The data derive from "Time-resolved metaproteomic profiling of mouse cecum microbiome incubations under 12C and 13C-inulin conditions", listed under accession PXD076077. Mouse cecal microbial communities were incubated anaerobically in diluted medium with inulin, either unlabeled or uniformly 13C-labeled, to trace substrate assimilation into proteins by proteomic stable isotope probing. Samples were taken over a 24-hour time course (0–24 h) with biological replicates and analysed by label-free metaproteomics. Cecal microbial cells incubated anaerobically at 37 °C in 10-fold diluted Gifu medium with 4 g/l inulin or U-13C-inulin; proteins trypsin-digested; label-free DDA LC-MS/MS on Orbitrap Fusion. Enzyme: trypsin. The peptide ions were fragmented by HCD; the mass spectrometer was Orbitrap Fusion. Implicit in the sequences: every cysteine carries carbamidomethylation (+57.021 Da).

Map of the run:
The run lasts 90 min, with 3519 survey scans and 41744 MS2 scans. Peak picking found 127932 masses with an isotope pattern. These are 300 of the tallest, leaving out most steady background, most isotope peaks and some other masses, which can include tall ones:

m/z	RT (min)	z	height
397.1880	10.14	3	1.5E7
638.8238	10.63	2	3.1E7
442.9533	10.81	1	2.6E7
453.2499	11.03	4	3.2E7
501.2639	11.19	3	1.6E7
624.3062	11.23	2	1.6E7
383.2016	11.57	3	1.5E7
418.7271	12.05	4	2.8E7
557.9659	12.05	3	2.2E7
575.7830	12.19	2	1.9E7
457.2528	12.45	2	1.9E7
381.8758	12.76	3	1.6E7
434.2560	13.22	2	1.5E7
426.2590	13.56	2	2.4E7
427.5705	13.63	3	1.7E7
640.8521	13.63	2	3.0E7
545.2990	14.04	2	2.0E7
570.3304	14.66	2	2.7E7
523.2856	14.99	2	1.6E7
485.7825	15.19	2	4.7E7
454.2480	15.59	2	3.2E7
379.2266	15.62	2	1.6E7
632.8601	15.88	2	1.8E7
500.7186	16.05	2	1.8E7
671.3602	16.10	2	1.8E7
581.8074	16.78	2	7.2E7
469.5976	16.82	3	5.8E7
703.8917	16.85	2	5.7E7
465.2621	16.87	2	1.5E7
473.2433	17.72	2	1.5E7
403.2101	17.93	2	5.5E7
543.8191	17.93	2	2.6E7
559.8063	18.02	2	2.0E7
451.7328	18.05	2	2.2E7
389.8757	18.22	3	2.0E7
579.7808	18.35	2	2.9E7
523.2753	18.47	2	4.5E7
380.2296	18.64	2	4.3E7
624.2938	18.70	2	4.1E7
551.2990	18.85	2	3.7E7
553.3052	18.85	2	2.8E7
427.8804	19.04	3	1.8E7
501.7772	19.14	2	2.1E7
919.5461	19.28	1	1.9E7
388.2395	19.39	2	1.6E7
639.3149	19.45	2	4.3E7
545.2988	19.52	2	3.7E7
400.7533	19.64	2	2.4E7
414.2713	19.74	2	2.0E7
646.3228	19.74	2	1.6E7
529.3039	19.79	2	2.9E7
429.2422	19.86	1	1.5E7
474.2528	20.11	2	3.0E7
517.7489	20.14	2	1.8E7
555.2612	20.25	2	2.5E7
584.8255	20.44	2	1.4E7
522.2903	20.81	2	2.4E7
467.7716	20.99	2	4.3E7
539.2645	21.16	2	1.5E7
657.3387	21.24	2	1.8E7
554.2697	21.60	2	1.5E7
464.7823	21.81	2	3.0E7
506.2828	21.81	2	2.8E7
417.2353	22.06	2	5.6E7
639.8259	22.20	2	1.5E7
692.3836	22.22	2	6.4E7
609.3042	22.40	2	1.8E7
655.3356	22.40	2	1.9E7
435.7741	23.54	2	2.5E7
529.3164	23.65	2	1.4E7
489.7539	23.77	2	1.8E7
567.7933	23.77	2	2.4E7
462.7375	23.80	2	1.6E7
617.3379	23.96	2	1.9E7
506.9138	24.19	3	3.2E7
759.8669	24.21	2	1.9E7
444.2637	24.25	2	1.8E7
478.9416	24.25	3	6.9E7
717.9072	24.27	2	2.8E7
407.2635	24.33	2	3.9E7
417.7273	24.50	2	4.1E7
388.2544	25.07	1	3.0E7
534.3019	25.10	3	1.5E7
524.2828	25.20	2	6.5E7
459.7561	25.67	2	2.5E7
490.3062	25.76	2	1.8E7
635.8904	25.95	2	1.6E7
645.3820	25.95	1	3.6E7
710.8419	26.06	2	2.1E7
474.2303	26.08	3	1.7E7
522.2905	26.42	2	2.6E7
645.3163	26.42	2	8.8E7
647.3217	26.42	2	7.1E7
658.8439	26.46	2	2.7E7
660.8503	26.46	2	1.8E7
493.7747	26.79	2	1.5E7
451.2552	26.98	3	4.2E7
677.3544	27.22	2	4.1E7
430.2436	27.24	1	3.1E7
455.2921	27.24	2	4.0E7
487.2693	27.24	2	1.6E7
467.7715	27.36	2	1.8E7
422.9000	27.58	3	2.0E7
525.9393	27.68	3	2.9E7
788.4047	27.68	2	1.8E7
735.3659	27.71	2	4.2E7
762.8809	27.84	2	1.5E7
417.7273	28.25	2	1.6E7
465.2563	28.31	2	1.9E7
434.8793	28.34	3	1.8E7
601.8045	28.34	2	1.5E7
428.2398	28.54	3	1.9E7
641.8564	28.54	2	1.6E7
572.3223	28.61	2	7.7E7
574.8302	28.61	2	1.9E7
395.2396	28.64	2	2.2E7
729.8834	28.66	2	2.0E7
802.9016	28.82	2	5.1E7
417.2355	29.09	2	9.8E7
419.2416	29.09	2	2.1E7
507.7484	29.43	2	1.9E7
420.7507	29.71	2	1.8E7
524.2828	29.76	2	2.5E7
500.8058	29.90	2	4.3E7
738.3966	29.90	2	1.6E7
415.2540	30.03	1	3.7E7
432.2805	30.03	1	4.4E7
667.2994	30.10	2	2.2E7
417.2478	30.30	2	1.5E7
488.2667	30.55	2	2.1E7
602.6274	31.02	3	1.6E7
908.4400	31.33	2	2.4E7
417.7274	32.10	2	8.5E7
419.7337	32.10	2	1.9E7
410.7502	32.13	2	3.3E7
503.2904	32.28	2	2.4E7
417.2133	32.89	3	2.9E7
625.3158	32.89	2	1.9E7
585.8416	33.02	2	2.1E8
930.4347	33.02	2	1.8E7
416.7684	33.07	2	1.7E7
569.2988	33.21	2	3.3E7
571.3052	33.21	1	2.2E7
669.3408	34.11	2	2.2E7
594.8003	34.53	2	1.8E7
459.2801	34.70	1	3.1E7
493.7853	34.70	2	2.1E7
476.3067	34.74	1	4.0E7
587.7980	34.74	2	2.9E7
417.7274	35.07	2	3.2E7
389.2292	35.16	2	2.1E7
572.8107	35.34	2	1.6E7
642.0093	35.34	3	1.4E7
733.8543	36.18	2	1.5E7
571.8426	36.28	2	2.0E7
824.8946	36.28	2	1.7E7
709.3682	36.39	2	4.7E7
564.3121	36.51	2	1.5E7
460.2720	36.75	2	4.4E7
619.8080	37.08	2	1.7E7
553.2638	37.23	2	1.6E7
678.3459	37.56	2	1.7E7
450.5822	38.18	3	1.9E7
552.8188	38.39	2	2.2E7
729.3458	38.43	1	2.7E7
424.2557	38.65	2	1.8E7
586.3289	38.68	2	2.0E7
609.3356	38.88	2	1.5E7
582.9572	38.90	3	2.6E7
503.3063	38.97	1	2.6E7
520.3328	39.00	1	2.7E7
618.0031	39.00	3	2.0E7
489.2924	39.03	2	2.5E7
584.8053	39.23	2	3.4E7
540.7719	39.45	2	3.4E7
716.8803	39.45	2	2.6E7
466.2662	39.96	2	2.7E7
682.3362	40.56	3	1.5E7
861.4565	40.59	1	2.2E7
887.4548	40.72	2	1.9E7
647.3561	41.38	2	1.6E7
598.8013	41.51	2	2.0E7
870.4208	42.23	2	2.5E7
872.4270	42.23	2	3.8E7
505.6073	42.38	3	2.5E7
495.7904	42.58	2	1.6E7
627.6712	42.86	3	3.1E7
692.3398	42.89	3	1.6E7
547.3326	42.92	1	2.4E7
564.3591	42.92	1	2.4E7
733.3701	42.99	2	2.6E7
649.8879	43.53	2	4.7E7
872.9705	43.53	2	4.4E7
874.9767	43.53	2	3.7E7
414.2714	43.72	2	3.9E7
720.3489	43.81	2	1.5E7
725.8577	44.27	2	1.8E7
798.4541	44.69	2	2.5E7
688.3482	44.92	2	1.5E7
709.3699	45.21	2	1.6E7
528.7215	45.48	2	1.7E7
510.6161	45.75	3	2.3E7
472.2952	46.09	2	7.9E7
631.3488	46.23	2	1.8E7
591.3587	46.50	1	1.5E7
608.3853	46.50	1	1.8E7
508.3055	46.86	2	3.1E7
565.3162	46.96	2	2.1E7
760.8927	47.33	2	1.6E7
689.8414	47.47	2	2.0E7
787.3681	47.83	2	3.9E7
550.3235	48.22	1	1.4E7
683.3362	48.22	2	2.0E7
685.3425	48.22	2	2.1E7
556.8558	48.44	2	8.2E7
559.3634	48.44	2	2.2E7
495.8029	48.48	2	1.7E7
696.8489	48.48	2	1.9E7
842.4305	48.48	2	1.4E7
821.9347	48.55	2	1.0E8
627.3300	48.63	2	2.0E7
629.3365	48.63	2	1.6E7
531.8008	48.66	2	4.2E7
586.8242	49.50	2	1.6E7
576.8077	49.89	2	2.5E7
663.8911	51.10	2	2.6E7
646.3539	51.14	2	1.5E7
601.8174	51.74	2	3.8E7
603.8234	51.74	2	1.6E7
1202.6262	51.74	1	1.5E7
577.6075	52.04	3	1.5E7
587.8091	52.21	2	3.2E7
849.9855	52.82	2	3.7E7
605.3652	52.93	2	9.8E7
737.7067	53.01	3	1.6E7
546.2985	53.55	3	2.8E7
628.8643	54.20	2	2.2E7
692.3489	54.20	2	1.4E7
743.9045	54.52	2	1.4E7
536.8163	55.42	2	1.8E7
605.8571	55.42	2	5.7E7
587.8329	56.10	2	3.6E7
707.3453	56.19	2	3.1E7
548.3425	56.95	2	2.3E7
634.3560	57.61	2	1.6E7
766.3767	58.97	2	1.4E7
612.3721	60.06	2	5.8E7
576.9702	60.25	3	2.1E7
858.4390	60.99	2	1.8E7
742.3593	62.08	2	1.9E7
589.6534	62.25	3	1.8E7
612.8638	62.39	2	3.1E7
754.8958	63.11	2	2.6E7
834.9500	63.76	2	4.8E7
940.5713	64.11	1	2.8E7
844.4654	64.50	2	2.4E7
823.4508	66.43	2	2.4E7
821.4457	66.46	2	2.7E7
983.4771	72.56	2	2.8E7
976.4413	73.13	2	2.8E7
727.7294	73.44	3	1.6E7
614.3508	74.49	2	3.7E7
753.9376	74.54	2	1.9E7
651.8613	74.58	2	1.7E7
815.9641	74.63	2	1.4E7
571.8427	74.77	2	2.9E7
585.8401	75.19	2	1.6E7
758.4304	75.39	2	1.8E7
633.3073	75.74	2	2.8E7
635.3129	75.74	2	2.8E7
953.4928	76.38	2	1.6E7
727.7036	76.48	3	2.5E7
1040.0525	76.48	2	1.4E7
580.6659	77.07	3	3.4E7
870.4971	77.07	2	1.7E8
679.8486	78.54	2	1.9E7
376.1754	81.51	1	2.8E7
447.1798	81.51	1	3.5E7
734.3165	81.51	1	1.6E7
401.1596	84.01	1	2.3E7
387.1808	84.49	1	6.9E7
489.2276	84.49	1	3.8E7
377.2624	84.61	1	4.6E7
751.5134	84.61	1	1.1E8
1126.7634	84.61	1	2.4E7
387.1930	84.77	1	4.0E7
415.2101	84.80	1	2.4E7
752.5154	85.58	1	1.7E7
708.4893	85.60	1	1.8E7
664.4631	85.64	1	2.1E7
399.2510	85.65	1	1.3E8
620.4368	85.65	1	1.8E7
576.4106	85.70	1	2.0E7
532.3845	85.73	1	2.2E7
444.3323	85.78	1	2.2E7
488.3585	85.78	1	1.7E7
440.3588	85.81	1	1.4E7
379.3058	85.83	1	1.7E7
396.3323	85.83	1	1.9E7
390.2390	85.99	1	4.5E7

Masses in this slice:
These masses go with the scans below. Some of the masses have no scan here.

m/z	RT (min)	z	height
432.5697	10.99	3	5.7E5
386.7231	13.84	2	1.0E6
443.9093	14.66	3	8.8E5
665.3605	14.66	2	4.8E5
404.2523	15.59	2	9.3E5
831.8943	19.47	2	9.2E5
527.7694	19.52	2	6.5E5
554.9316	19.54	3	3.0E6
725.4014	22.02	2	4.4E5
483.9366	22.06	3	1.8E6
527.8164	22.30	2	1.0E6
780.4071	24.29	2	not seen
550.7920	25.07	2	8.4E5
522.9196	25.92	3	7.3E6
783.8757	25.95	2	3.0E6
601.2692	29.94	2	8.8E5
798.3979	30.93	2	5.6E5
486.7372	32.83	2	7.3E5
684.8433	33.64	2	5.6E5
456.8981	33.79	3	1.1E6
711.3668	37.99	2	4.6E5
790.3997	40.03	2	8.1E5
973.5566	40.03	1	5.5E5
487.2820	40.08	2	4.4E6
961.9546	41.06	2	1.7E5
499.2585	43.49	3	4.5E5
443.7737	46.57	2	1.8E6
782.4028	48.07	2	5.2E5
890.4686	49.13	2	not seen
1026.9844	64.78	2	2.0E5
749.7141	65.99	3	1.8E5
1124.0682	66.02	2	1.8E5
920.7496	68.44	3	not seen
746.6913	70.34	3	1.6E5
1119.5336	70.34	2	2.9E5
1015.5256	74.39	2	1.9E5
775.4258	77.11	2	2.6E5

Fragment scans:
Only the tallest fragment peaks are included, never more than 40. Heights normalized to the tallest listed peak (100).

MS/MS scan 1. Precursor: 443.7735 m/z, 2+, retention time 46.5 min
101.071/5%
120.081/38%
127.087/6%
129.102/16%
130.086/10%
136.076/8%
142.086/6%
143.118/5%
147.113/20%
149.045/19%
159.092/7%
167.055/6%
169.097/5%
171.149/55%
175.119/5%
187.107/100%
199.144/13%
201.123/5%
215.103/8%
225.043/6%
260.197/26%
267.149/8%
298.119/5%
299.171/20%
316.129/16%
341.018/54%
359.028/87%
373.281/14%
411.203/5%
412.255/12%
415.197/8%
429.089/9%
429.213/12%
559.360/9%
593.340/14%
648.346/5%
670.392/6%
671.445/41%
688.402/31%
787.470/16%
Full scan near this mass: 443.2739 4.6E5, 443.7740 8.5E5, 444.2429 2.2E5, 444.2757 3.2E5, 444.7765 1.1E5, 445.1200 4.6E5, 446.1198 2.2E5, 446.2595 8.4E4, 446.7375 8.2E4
Leading candidate: VVEWILK
Posterior probability: 99%
Could also be: none
Peak labels: {"y1": 147.113, "y2": 260.197, "y3": 373.281, "y4": 559.360, "y5": 688.402, "y6": 787.470, "b2": 199.144, "y1-18": 129.102, "y1-17": 130.086, "y5-18": 670.392, "a2": 171.149, "internal-EWI-18": 411.203, "internal-VEW": 415.197, "internal-EWI": 429.213, "imm(W)": 159.092}

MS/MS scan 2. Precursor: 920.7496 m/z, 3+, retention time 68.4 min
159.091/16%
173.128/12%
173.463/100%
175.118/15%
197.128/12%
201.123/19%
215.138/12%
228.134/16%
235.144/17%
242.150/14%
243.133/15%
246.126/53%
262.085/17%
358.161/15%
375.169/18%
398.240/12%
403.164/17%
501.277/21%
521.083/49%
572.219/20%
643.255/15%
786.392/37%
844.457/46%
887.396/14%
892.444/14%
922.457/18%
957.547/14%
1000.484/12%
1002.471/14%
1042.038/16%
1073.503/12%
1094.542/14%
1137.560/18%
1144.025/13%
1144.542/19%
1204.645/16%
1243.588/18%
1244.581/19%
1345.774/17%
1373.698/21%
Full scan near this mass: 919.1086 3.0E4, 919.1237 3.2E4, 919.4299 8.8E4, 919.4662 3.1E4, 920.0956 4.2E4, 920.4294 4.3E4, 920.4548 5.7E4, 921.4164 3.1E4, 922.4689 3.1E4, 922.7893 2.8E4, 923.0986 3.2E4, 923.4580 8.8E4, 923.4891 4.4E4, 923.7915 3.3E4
Leading candidate: no reliable match

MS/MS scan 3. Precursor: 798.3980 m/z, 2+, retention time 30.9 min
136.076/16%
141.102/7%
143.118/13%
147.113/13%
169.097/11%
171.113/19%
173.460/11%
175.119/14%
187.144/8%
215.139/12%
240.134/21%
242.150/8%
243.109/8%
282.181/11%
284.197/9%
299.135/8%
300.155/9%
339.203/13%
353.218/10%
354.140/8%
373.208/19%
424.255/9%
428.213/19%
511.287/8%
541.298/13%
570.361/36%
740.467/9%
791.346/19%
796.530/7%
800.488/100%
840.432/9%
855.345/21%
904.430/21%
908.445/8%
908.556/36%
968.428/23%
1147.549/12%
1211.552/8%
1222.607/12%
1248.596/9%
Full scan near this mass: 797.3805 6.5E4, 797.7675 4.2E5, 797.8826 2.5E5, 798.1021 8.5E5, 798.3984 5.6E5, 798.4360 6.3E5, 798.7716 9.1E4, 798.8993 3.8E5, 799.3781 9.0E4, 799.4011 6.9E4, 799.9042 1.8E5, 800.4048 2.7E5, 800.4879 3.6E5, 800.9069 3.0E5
Leading candidate: VALTGSVLSNNAM[+15.9949]M[+15.9949]R
Posterior probability: 90%
Could also be: none
Peak labels: {"y1": 175.119, "y7": 855.345, "y8": 968.428, "y11": 1211.552, "b2": 171.113, "b3": 284.197, "y7-64": 791.346, "y8-64": 904.430, "y11-64": 1147.549, "y12-64": 1248.596, "b5-18": 424.255, "b6-18": 511.287, "a2": 143.118}

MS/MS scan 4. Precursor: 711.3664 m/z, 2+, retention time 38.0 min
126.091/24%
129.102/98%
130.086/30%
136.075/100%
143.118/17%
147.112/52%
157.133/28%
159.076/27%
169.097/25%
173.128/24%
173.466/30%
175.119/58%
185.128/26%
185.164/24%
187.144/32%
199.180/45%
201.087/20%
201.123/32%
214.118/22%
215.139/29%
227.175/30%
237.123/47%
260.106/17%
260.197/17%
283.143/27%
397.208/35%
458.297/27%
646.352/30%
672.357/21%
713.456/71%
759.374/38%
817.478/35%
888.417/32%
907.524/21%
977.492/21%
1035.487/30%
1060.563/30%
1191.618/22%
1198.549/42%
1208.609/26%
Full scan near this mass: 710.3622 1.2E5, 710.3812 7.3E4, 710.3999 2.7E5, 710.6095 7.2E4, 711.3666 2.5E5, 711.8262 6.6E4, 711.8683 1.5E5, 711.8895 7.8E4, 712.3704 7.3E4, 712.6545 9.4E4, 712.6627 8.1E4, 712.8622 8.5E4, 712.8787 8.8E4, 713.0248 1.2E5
Leading candidate: VNDGEGQVILSYK
Posterior probability: 90%
Could also be: none
Peak labels: {"y1": 147.112, "y3": 397.208, "y8": 907.524, "y11": 1208.609, "b2": 214.118, "y1-18": 129.102, "y1-17": 130.086, "imm(Y)": 136.075}

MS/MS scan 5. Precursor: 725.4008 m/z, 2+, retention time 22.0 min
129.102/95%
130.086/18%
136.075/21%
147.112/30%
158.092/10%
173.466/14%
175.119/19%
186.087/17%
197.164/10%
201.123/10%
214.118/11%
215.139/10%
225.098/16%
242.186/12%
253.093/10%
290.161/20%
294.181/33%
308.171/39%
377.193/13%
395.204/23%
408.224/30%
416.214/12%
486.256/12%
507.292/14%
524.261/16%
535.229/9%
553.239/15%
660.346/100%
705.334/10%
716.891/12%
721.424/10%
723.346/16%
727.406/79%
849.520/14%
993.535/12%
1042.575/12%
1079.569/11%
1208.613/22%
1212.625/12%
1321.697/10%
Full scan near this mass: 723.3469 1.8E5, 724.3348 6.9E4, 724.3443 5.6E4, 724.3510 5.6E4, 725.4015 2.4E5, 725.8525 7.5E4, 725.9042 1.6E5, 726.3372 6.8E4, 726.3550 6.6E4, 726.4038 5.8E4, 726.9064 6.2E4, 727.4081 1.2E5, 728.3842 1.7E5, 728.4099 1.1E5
Leading candidate: KLEDDKTIVNFK
Posterior probability: 99%
Could also be: none
Peak labels: {"y1": 147.112, "y2": 294.181, "y3": 408.224, "y4": 507.292, "y6": 721.424, "y7": 849.520, "y9": 1079.569, "y10": 1208.613, "y11": 1321.697, "b2": 242.186, "b4": 486.256, "b9": 1042.575, "y1-18": 129.102, "y1-17": 130.086, "parent-17^2": 716.891}

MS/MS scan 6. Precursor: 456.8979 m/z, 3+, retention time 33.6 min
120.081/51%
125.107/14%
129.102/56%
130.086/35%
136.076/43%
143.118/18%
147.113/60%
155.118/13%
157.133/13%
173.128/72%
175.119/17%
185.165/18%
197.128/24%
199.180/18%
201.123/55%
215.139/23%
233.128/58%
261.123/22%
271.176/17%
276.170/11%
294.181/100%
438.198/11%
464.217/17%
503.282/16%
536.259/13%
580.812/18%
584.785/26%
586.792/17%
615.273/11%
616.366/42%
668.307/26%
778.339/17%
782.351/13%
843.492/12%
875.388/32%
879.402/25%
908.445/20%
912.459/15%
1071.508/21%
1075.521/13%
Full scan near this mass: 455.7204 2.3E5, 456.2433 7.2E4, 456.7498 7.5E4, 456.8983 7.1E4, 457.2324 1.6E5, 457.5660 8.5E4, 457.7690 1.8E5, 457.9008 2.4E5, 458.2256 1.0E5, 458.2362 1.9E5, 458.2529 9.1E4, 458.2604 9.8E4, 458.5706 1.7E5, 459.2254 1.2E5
Leading candidate: LSPYLDRDDFK
Posterior probability: 99%
Could also be: none
Peak labels: {"y1": 147.113, "y2": 294.181, "y7": 908.445, "y8": 1071.508, "y8^2": 536.259, "y9^2": 584.785, "b2": 201.123, "y1-18": 129.102, "y1-17": 130.086, "y2-18": 276.170, "y6-17": 778.339, "a2": 173.128, "internal-PY-28": 233.128, "internal-PY": 261.123, "imm(F)": 120.081, "imm(Y)": 136.076}

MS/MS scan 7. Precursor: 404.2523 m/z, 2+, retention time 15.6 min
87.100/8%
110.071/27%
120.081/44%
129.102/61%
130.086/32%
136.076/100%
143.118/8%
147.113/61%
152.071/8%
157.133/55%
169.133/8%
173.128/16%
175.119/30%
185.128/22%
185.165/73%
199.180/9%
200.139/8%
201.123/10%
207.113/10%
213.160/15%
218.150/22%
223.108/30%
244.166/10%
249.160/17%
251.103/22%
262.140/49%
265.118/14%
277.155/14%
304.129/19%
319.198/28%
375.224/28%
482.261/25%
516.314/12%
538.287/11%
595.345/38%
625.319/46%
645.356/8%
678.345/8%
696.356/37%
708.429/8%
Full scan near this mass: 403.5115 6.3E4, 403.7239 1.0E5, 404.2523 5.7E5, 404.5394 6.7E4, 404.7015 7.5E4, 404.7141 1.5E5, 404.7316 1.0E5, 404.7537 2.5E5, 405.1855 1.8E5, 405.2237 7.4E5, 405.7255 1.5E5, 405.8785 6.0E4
Leading candidate: none found

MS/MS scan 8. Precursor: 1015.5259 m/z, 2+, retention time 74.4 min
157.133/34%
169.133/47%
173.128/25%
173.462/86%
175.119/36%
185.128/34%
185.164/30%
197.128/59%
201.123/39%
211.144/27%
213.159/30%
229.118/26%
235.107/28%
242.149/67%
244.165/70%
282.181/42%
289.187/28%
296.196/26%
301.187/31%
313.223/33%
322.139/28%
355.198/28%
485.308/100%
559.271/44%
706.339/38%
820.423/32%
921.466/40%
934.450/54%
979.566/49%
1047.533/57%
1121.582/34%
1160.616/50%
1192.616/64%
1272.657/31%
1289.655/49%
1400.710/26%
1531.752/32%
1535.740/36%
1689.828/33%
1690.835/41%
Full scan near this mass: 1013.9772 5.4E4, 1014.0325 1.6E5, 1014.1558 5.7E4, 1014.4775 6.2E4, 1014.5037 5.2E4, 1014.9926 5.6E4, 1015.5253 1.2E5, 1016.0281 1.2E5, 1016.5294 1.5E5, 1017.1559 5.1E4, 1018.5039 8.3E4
Leading candidate: ALGVGTNQEIIDLFGEEPK
Posterior probability: 99%
Could also be: none
Peak labels: {"y2": 244.165, "y5": 559.271, "y6": 706.339, "y8": 934.450, "y9": 1047.533, "y10": 1160.616, "y11": 1289.655, "y13": 1531.752, "y15": 1689.828, "b2": 185.128, "b3": 242.149, "y3-18": 355.198, "a2": 157.133, "y15 isotope": 1690.835}

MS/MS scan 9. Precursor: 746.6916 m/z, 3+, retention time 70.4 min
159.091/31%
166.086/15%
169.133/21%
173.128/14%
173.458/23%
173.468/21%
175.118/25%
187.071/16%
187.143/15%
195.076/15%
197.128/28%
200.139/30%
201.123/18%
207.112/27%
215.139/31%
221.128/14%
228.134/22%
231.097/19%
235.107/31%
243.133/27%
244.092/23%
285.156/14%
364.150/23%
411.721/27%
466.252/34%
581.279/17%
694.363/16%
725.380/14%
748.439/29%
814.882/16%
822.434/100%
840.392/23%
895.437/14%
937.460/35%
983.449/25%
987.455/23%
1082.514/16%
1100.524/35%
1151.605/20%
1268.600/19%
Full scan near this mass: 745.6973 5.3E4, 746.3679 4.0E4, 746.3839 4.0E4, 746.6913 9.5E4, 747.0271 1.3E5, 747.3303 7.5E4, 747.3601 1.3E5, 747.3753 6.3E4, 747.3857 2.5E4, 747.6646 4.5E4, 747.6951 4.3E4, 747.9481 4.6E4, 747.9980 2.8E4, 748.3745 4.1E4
Leading candidate: INGFTFVETEYDPYTNTVK
Posterior probability: 90%
Could also be: none
Peak labels: {"y6": 725.380, "y7": 822.434, "y7^2": 411.721, "y8": 937.460, "y9": 1100.524, "b2": 228.134, "b3": 285.156, "y9-18": 1082.514, "a2": 200.139}

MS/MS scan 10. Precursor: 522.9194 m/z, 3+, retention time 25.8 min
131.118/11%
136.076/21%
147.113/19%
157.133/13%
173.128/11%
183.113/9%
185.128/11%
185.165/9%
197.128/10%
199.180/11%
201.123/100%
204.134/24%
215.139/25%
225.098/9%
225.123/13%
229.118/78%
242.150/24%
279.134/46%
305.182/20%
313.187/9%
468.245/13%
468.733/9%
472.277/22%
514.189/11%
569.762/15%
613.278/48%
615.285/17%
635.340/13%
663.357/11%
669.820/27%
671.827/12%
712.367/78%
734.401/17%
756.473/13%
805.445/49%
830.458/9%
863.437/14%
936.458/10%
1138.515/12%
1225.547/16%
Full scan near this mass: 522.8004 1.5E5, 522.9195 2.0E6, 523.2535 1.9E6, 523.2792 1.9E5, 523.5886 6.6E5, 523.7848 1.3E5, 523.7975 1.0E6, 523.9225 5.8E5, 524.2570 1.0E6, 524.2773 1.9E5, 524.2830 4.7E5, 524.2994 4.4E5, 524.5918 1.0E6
Leading candidate: VEISSDSHPFYTGK
Posterior probability: 99%
Could also be: none
Peak labels: {"y1": 147.113, "y2": 204.134, "y3": 305.182, "y4": 468.245, "y6": 712.367, "y8": 936.458, "y8^2": 468.733, "y10": 1138.515, "y10^2": 569.762, "y11": 1225.547, "y11^2": 613.278, "y12^2": 669.820, "b2": 229.118, "a2": 201.123, "internal-SH": 225.098, "imm(Y)": 136.076}

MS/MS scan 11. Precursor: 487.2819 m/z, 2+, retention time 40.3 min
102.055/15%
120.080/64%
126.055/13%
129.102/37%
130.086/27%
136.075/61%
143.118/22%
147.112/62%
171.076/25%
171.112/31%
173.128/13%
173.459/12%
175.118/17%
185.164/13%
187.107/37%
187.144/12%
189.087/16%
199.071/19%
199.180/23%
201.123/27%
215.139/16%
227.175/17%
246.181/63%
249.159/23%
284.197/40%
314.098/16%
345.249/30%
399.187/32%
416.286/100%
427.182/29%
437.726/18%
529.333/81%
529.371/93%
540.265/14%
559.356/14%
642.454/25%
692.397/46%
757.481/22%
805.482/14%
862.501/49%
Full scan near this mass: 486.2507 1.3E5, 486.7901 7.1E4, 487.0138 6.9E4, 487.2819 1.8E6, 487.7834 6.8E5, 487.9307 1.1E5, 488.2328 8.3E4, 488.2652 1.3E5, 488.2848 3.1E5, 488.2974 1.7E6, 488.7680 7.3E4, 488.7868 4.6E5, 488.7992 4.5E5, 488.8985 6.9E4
Leading candidate: ESDLLAVVK
Posterior probability: 99%
Could also be: none
Peak labels: {"y1": 147.112, "y2": 246.181, "y3": 345.249, "y4": 416.286, "y5": 529.371, "y6": 642.454, "y7": 757.481, "y1-18": 129.102, "y1-17": 130.086, "b2-18": 199.071, "b3-18": 314.098, "b4-18": 427.182, "b5-18": 540.265, "a1": 102.055, "a2": 189.087, "internal-AV-28": 143.118, "internal-AV": 171.112, "internal-LL-28": 199.180, "internal-LL": 227.175, "internal-LAV": 284.197}

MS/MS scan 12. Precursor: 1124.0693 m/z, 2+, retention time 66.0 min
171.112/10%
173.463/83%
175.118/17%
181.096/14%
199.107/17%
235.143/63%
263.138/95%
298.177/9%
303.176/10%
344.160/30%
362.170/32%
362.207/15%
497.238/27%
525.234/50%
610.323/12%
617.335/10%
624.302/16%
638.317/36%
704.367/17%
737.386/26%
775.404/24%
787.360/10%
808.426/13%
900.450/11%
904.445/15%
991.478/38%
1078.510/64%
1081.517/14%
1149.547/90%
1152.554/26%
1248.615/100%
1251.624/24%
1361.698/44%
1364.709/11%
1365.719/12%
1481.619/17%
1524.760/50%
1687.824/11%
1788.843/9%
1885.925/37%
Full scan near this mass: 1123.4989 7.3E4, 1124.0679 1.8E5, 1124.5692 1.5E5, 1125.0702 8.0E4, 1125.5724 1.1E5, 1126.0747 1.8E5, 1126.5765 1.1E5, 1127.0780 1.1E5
Leading candidate: YVVPTYYIVASSEASSNLQR
Posterior probability: 99%
Could also be: none
Peak labels: {"y1": 175.118, "y2": 303.176, "y5": 617.335, "y6": 704.367, "y7": 775.404, "y8": 904.445, "y9": 991.478, "y10": 1078.510, "y11": 1149.547, "y12": 1248.615, "y13": 1361.698, "y14": 1524.760, "y15": 1687.824, "y17": 1885.925, "b2": 263.138, "b3": 362.207, "a2": 235.143, "internal-VA": 171.112, "internal-PT-18": 181.096, "internal-PT": 199.107, "internal-VPT": 298.177, "internal-PTY-18": 344.160, "internal-PTY": 362.170, "internal-PTYY": 525.234, "internal-PTYYI": 638.317, "internal-PTYYIV": 737.386}

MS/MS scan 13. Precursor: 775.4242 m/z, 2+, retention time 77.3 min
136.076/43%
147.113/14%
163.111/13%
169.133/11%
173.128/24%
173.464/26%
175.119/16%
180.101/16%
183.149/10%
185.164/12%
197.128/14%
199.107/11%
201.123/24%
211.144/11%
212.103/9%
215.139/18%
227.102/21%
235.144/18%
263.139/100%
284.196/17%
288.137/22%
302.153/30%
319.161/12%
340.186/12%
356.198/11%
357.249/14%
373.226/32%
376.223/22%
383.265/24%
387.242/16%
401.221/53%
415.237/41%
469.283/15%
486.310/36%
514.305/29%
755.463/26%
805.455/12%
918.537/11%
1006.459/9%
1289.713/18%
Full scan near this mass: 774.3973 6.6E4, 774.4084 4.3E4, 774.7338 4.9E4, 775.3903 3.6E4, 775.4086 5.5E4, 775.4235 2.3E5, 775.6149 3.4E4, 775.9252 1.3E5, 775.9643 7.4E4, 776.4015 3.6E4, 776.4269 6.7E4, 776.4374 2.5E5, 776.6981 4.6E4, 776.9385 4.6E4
Leading candidate: LM[+15.9949]GNSLLDVIVFGR
Posterior probability: 90%
Could also be: none
Peak labels: {"y1": 175.119, "y7": 805.455, "y8": 918.537, "y12": 1289.713, "b2-64": 197.128}

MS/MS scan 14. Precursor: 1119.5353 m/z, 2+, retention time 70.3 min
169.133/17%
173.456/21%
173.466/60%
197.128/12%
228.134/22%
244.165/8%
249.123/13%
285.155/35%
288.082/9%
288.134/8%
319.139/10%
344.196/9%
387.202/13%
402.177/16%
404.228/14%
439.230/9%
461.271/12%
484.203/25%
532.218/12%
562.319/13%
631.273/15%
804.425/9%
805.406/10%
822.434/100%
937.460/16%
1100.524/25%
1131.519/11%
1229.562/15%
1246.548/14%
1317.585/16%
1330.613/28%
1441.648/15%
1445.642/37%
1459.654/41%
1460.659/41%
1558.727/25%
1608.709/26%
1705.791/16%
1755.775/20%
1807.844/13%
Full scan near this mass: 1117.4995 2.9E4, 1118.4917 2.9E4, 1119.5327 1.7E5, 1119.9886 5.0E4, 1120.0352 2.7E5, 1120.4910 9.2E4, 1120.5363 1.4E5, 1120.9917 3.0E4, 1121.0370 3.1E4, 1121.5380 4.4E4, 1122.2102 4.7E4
Same neutral mass as scan 9, in a different charge state and at about the same time. The peaks in common include scan 9's b2, b3, y7, y8 and y9.
Leading candidate: INGFTFVETEYDPYTNTVK
Posterior probability: 99%
Could also be: none
Peak labels: {"y4": 461.271, "y5": 562.319, "y7": 822.434, "y8": 937.460, "y9": 1100.524, "y10": 1229.562, "y11": 1330.613, "y12": 1459.654, "y13": 1558.727, "y14": 1705.791, "b2": 228.134, "b3": 285.155, "y7-18": 804.425, "y7-17": 805.406, "y12-18": 1441.648, "internal-FT": 249.123, "internal-NGF": 319.139, "y12 isotope": 1460.659}

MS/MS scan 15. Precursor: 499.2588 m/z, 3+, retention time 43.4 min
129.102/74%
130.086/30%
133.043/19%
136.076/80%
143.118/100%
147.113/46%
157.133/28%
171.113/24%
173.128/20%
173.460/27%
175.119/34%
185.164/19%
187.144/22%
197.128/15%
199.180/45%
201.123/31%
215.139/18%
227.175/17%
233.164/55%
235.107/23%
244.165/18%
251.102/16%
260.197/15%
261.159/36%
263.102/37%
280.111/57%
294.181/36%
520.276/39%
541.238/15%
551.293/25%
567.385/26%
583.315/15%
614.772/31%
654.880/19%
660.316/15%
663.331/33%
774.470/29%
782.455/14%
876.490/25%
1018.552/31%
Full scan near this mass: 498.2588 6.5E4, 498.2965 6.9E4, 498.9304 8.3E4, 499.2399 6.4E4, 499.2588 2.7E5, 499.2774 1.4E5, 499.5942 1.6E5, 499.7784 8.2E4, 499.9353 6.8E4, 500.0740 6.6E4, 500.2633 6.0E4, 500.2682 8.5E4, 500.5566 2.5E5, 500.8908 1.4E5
Leading candidate: AVCFGEALKPEFK
Posterior probability: 99%
Could also be: none
Peak labels: {"y1": 147.113, "y2": 294.181, "y4": 520.276, "y9": 1018.552, "y10^2": 583.315, "y11^2": 663.331, "b2": 171.113, "y1-18": 129.102, "y1-17": 130.086, "a2": 143.118, "imm(C(cam))": 133.043}

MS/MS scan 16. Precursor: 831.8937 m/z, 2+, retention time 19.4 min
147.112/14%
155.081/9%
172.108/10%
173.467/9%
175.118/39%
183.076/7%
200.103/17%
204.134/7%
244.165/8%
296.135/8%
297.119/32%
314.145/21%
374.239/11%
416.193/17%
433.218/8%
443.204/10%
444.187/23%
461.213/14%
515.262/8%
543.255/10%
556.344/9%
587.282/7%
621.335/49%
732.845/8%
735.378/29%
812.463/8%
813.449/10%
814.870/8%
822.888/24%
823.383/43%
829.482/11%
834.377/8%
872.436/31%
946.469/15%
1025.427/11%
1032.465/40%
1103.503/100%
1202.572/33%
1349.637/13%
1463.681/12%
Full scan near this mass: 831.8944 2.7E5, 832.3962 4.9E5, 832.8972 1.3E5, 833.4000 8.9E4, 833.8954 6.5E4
Leading candidate: QANFVACHNP[+15.9949]AYVR
Posterior probability: 70%
Could also be: none
Peak labels: {"y1": 175.118, "y5": 621.335, "y6": 735.378, "y7": 872.436, "y8": 1032.465, "y9": 1103.503, "y10": 1202.572, "y11": 1349.637, "y12": 1463.681, "b2": 200.103, "b3": 314.145, "b4": 461.213, "b2-17": 183.076, "b3-18": 296.135, "b3-17": 297.119, "b4-18": 443.204, "b4-17": 444.187, "b5-17": 543.255, "b9-17": 1025.427, "a2": 172.108, "a4": 433.218, "parent-18^2": 822.888, "parent-17^2": 823.383}

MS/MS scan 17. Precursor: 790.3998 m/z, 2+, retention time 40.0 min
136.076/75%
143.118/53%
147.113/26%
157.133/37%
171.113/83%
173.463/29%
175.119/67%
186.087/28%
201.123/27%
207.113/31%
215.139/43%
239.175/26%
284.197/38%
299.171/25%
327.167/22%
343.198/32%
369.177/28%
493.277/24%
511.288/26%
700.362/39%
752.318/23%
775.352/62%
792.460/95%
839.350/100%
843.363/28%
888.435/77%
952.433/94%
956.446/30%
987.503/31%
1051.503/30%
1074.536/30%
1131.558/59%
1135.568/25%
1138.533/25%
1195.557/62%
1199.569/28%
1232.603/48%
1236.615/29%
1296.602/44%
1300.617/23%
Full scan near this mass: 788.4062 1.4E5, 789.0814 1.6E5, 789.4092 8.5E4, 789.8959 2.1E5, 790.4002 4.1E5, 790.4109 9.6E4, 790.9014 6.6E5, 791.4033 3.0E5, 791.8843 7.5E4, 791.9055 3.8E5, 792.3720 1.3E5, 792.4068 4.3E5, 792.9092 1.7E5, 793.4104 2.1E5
Compared with scan 3, this peptide measures about 16.00 Da lighter. The peaks in common include that scan's b2, b3 and y1. Moved by the same mass: that scan's y7 to 839.350, y8 to 952.433, y11 to 1195.557.
Leading candidate: VALTGSVLSNNAM[+15.9949]MR
Posterior probability: 50%
Could also be: VALTGSVLSNNAMM[+15.9949]R (45%)
Localization is not certain.
Peak labels under the best match: {"y1": 175.119, "y6": 752.318, "y7": 839.350, "y8": 952.433, "y9": 1051.503, "y10": 1138.533, "y11": 1195.557, "y12": 1296.602, "b2": 171.113, "b3": 284.197, "y7-64": 775.352, "y8-64": 888.435, "y9-64": 987.503, "y10-64": 1074.536, "y11-64": 1131.558, "y12-64": 1232.603, "b6-18": 511.288, "a2": 143.118, "internal-ALTG": 343.198}

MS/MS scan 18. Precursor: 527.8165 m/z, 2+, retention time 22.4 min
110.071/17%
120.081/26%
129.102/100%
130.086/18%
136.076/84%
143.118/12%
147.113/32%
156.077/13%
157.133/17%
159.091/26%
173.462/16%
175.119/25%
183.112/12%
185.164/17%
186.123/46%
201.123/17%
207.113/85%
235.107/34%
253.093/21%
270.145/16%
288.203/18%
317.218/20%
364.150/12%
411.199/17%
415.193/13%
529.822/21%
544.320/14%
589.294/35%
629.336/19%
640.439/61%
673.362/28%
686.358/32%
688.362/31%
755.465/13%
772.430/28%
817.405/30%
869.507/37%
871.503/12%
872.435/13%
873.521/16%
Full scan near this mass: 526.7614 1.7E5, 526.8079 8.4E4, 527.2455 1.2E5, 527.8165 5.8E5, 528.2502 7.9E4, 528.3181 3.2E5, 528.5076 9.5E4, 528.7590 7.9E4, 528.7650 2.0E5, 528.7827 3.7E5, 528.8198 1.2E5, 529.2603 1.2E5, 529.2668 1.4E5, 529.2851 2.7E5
Leading candidate: GKNDPLLGLK
Posterior probability: 99%
Could also be: none
Peak labels: {"y1": 147.113, "y3": 317.218, "y6": 640.439, "y7": 755.465, "y8": 869.507, "b2": 186.123, "b4": 415.193, "y1-18": 129.102, "y1-17": 130.086}
Probable co-eluting peptide: AYEVGDEIR, 2+, precursor 526.26. Ions: y1 175.119, b2 235.107, y2 288.203, b3 364.150, y5 589.294, y6 688.362, y7 817.405

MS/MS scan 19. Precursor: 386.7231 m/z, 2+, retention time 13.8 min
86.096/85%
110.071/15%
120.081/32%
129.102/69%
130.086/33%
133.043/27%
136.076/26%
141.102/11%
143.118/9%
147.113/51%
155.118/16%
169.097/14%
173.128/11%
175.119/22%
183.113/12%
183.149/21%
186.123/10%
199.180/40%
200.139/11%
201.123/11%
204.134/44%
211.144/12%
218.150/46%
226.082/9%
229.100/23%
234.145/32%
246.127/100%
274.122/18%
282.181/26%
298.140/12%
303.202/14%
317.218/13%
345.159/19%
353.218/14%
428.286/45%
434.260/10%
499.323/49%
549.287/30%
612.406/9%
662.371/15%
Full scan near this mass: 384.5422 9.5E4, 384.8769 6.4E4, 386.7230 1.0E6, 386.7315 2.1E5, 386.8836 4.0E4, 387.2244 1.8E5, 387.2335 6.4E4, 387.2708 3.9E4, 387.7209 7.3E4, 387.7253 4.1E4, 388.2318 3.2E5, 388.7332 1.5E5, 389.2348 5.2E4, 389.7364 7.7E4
Leading candidate: CLAPLAK
Posterior probability: 70%
Could also be: CLAPIAK (10%)
The sequence fits with Ile and with Leu.
Peak labels under the best match: {"y1": 147.113, "y2": 218.150, "y4": 428.286, "y5": 499.323, "y6": 612.406, "b2": 274.122, "b3": 345.159, "y1-18": 129.102, "y1-17": 130.086, "y2-18": 200.139, "y2-17": 201.123, "a1": 133.043, "a2": 246.127, "internal-AP-28": 141.102, "internal-AP": 169.097, "internal-PL-28": 183.149, "internal-PL": 211.144, "internal-LAP": 282.181, "internal-APLA": 353.218, "imm(L/I)": 86.096}

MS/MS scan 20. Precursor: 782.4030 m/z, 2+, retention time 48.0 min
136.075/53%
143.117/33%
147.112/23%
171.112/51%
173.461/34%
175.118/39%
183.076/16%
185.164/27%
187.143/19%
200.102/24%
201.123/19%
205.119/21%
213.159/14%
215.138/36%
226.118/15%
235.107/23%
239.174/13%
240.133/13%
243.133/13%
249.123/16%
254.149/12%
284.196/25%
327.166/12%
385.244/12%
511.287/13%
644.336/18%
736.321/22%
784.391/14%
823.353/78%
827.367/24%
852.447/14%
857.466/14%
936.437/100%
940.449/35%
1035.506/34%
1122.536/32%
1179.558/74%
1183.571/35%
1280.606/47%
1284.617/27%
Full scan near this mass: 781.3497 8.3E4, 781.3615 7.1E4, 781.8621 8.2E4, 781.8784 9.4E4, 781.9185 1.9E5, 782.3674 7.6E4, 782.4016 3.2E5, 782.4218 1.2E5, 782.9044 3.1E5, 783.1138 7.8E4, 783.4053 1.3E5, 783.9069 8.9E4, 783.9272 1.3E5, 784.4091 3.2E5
Relative to scan 3, the neutral mass is about 31.99 Da lighter. Shared peaks include that scan's b2, b3 and y1. Shifted by that mass: that scan's y7 to 823.353, y8 to 936.437, y11 to 1179.558.
Leading candidate: VALTGSVLSNNAMMR
Posterior probability: 99%
Could also be: none
Peak labels: {"y1": 175.118, "y6": 736.321, "y7": 823.353, "y8": 936.437, "y9": 1035.506, "y10": 1122.536, "y11": 1179.558, "y12": 1280.606, "b2": 171.112, "b3": 284.196, "b4": 385.244, "b6-18": 511.287, "a2": 143.117, "internal-VL-28": 185.164, "internal-LT-28": 187.143, "internal-LS": 201.123, "internal-VL": 213.159, "internal-LT": 215.138}

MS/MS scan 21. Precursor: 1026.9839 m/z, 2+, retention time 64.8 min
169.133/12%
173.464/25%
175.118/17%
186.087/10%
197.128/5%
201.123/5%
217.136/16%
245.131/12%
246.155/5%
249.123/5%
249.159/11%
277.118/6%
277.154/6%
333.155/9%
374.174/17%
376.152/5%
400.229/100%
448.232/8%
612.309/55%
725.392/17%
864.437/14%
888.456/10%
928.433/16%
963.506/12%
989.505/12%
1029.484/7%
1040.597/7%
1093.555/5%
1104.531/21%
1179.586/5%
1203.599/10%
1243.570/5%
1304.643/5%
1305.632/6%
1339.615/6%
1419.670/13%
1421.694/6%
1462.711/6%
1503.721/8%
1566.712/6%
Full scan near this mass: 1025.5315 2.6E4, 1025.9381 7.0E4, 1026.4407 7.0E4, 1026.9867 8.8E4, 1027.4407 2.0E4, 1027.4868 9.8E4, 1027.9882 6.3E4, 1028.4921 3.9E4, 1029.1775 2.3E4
Leading candidate: none found

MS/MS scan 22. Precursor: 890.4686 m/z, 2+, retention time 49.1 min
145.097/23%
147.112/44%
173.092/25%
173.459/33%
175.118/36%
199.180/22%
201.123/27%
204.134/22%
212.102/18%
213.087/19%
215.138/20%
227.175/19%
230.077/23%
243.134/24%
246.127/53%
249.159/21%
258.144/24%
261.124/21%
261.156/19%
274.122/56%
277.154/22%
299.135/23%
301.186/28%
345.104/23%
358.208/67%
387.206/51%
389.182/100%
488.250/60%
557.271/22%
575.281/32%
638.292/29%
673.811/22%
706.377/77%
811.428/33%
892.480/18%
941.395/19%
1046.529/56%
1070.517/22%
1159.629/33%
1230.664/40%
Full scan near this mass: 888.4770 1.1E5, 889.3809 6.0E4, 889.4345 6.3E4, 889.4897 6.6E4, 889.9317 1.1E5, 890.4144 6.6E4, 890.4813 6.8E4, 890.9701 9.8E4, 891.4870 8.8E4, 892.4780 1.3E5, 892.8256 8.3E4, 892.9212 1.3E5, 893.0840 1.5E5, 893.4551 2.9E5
Leading candidate: CLLYALNGGVDEVTKK
Posterior probability: 90%
Could also be: none
Peak labels: {"y1": 147.112, "y11": 1159.629, "y12": 1230.664, "b2": 274.122, "b3": 387.206, "a2": 246.127}

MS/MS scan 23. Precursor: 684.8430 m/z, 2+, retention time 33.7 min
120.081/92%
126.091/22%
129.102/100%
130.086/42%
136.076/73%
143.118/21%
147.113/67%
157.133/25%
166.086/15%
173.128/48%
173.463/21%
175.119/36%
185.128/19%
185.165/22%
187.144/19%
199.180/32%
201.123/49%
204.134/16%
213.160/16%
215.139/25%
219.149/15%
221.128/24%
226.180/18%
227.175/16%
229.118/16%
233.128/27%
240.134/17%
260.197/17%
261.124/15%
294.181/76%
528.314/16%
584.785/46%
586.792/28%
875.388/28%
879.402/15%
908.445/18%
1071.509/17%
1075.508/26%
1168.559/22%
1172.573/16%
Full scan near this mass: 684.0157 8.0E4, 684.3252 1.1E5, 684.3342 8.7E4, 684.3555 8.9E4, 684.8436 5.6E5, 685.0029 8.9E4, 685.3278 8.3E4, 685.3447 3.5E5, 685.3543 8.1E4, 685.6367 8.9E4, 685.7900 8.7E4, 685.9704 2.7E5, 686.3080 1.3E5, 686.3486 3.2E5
Same neutral mass as scan 6, at another charge and at about the same time. The peaks in common include that scan's b2, y1, y2, y7, y8 and y9^2.
Leading candidate: LSPYLDRDDFK
Posterior probability: 99%
Could also be: none
Peak labels: {"y1": 147.113, "y2": 294.181, "y7": 908.445, "y8": 1071.509, "y9": 1168.559, "y9^2": 584.785, "b2": 201.123, "b9": 1075.508, "y1-18": 129.102, "y1-17": 130.086, "a2": 173.128, "internal-LD": 229.118, "internal-PY-28": 233.128, "internal-PY": 261.124, "imm(F)": 120.081, "imm(Y)": 136.076}

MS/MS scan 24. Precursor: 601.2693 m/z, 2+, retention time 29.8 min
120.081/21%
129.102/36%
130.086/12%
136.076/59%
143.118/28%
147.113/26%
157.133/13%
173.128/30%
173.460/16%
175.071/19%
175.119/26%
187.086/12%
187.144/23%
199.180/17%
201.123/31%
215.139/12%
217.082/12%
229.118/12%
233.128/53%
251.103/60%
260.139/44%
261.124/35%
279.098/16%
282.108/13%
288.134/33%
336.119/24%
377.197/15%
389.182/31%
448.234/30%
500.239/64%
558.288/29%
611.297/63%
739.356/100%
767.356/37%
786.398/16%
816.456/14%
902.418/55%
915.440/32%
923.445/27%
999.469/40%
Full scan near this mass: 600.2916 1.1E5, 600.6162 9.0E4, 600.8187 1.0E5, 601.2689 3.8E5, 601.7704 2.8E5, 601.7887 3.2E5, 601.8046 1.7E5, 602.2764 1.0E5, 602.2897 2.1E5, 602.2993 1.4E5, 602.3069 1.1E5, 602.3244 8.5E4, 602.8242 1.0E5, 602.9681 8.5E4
Leading candidate: DSPYQYAAMR
Posterior probability: 99%
Could also be: none
Peak labels: {"y1": 175.119, "y3": 377.197, "y4": 448.234, "y5": 611.297, "y6": 739.356, "y7": 902.418, "y8": 999.469, "y8^2": 500.239, "b3-18": 282.108, "a2": 175.071, "internal-PYQ": 389.182, "imm(Y)": 136.076}

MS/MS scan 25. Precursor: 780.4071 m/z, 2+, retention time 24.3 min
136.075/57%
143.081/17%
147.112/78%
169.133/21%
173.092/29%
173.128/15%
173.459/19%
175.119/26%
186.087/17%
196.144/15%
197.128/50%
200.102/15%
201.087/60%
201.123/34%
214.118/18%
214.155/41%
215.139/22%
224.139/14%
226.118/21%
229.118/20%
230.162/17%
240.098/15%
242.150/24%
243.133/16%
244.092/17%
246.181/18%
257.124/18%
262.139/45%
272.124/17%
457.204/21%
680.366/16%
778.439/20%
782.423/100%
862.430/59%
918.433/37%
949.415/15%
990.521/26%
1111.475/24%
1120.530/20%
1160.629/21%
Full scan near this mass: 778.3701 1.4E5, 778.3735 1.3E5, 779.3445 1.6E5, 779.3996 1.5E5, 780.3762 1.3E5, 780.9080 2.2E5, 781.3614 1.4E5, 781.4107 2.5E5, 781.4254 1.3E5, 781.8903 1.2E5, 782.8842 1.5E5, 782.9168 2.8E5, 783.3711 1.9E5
Leading candidate: AEAQGIKPQEFVDK
Posterior probability: 99%
Could also be: none
Peak labels: {"y1": 147.112, "y2": 262.139, "y7": 862.430, "y8": 990.521, "y10": 1160.629, "y12^2": 680.366, "b2": 201.087, "b3": 272.124, "b5": 457.204, "a2": 173.092, "internal-AQG": 257.124}

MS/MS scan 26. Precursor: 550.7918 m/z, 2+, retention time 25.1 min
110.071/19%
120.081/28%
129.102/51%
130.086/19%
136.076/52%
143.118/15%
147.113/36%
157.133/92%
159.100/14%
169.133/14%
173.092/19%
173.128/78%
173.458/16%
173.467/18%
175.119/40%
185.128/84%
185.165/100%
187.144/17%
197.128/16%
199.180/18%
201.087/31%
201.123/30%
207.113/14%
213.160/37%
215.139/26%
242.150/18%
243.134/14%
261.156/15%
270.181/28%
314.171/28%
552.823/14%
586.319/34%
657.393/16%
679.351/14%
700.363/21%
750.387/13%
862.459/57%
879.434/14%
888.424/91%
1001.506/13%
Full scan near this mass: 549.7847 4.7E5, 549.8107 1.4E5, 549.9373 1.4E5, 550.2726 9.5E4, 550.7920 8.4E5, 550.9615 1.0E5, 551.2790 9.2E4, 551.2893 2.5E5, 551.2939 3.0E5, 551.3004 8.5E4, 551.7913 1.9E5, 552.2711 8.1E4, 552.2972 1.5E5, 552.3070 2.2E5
Leading candidate: VLGMNPVEGGK
Posterior probability: 99%
Could also be: none
Peak labels: {"y1": 147.113, "y3": 261.156, "y6": 586.319, "y7": 700.363, "y9": 888.424, "y10": 1001.506, "b2": 213.160, "b3": 270.181, "y1-18": 129.102, "y1-17": 130.086, "b9-18": 879.434, "a2": 185.165}

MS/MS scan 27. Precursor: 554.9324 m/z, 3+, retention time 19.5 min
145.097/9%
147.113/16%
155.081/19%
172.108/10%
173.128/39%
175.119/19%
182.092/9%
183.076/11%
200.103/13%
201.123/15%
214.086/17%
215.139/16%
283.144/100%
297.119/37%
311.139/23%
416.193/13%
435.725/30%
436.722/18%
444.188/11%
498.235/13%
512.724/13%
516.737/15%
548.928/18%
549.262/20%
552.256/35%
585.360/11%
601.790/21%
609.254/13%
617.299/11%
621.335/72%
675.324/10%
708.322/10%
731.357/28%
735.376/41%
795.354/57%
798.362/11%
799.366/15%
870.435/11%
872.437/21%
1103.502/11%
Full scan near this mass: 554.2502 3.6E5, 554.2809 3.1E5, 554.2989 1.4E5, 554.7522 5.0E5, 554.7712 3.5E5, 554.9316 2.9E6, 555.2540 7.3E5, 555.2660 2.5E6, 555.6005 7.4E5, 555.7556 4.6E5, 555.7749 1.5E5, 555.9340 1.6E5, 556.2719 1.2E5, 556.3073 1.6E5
Leading candidate: QANFVACHNP[+15.9949]AYVR
Posterior probability: 70%
Could also be: none
Peak labels: {"y1": 175.119, "y5": 621.335, "y6": 735.376, "y7": 872.437, "y7^2": 436.722, "y8^2": 516.737, "y9": 1103.502, "y9^2": 552.256, "y10^2": 601.790, "y11^2": 675.324, "b2": 200.103, "b2-18": 182.092, "b2-17": 183.076, "b3-17": 297.119, "b4-17": 444.188, "b9-18^2": 512.724, "a2": 172.108, "parent-18^3": 548.928, "parent-18^3 isotope": 549.262}

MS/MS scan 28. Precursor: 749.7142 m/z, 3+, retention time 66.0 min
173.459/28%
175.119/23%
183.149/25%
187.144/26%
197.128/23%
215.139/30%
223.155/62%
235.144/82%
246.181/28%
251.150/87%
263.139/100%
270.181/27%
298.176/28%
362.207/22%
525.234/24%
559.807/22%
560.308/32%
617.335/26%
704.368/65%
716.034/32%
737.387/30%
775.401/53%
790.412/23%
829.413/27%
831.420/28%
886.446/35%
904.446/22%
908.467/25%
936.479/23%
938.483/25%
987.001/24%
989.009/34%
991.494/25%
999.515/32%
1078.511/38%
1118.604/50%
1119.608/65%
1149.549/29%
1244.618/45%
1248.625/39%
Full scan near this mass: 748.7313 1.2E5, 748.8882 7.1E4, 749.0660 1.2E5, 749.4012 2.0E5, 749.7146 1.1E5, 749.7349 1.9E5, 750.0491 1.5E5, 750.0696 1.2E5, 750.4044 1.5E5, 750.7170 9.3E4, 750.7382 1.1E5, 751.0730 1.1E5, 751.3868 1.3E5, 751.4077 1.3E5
The same neutral mass as scan 12, at another charge and at about the same time. Shared peaks include that scan's y1, y5, y6, y7, y8, y10, y11 and y12.
Leading candidate: YVVPTYYIVASSEASSNLQR
Posterior probability: 99%
Could also be: none
Peak labels: {"y1": 175.119, "y5": 617.335, "y6": 704.368, "y7": 775.401, "y8": 904.446, "y10": 1078.511, "y11": 1149.549, "y12": 1248.625, "b2": 263.139, "b3": 362.207, "b5": 560.308, "b8": 999.515, "a2": 235.144, "internal-VP": 197.128, "internal-VPT": 298.176, "internal-PTYY": 525.234, "internal-PTYYIV": 737.387}

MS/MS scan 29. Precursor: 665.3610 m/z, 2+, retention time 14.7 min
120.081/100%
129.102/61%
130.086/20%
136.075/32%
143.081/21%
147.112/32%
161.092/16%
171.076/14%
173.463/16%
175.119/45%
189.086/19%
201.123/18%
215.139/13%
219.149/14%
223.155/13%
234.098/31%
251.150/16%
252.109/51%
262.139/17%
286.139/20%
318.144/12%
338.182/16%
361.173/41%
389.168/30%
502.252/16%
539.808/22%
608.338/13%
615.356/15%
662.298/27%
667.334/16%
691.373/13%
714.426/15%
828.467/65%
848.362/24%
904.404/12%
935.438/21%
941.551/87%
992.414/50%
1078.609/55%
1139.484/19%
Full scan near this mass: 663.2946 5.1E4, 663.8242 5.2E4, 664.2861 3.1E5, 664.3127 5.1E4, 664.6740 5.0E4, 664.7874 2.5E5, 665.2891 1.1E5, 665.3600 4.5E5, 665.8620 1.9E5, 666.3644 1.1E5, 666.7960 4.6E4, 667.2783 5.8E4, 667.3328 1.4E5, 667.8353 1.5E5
Leading candidate: GGHHLNVNVLNR
Posterior probability: 99%
Could also be: none
Peak labels: {"y1": 175.119, "y5": 615.356, "y6": 714.426, "y7": 828.467, "y8": 941.551, "y9": 1078.609, "y9^2": 539.808, "y10^2": 608.338, "b3": 252.109, "b4": 389.168, "b5": 502.252, "b3-18": 234.098, "a4": 361.173}

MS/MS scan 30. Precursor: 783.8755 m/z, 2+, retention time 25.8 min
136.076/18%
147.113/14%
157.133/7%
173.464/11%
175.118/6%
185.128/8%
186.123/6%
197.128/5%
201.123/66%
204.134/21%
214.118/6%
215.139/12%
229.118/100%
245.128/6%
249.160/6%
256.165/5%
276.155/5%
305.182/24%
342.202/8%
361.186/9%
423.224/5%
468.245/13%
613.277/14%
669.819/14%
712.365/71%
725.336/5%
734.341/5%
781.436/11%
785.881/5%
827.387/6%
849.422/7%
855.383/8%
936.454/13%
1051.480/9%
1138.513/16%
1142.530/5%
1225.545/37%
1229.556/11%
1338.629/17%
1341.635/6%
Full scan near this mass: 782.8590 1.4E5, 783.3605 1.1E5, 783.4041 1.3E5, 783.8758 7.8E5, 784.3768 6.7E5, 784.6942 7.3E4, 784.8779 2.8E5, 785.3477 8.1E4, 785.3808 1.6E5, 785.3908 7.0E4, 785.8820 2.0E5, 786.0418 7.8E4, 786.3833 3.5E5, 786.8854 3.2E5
Same neutral mass as scan 10, in a different charge state and at about the same time. Recurring here: scan 10's y3, y4, y6, y8, y10, y11, y11^2 and y12^2.
Leading candidate: VEISSDSHPFYTGK
Posterior probability: 99%
Could also be: none
Peak labels: {"y1": 147.113, "y2": 204.134, "y3": 305.182, "y4": 468.245, "y6": 712.365, "y7": 849.422, "y8": 936.454, "y9": 1051.480, "y10": 1138.513, "y11": 1225.545, "y11^2": 613.277, "y12": 1338.629, "y12^2": 669.819, "y13^2": 734.341, "b2": 229.118, "b3": 342.202, "b8": 855.383, "y2-18": 186.123, "y13-18^2": 725.336, "a2": 201.123, "a8": 827.387, "internal-PF": 245.128, "imm(Y)": 136.076}

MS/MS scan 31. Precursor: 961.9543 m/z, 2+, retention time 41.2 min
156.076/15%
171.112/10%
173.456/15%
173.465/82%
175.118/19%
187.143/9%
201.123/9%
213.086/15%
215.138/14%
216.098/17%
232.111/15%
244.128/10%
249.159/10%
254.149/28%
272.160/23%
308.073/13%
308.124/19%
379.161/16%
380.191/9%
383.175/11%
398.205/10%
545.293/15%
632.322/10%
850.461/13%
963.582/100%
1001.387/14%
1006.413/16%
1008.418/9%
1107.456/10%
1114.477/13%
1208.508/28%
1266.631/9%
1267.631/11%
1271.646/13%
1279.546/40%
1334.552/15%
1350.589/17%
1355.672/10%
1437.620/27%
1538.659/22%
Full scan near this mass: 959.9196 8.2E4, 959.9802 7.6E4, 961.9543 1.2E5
Leading candidate: no peptide assigned

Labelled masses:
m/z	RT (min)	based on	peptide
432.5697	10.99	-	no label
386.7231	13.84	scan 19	CLAPLAK (uncertain)
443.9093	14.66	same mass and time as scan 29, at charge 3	GGHHLNVNVLNR
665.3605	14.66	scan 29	GGHHLNVNVLNR
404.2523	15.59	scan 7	no label
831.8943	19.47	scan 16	QANFVACHNP[+15.9949]AYVR (uncertain)
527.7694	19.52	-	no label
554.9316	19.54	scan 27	QANFVACHNP[+15.9949]AYVR (uncertain)
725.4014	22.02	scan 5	KLEDDKTIVNFK
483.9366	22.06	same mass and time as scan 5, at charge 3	KLEDDKTIVNFK
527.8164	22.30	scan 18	GKNDPLLGLK
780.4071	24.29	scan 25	AEAQGIKPQEFVDK
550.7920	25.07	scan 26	VLGMNPVEGGK
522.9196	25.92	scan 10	VEISSDSHPFYTGK
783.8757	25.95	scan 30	VEISSDSHPFYTGK
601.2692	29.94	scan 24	DSPYQYAAMR
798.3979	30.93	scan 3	VALTGSVLSNNAM[+15.9949]M[+15.9949]R
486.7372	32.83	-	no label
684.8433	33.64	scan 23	LSPYLDRDDFK
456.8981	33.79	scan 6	LSPYLDRDDFK
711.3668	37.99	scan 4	VNDGEGQVILSYK
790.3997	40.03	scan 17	VALTGSVLSNNAM[+15.9949]MR (site uncertain)
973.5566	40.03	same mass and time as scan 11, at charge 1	ESDLLAVVK
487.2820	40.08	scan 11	ESDLLAVVK
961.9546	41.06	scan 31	no label
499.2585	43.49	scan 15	AVCFGEALKPEFK
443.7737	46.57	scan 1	VVEWILK
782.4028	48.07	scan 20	VALTGSVLSNNAMMR
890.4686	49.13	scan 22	CLLYALNGGVDEVTKK
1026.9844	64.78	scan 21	no label
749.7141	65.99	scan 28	YVVPTYYIVASSEASSNLQR
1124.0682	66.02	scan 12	YVVPTYYIVASSEASSNLQR
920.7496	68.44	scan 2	no label
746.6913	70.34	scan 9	INGFTFVETEYDPYTNTVK
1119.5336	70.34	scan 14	INGFTFVETEYDPYTNTVK
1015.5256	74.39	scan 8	ALGVGTNQEIIDLFGEEPK
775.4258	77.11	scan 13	LM[+15.9949]GNSLLDVIVFGR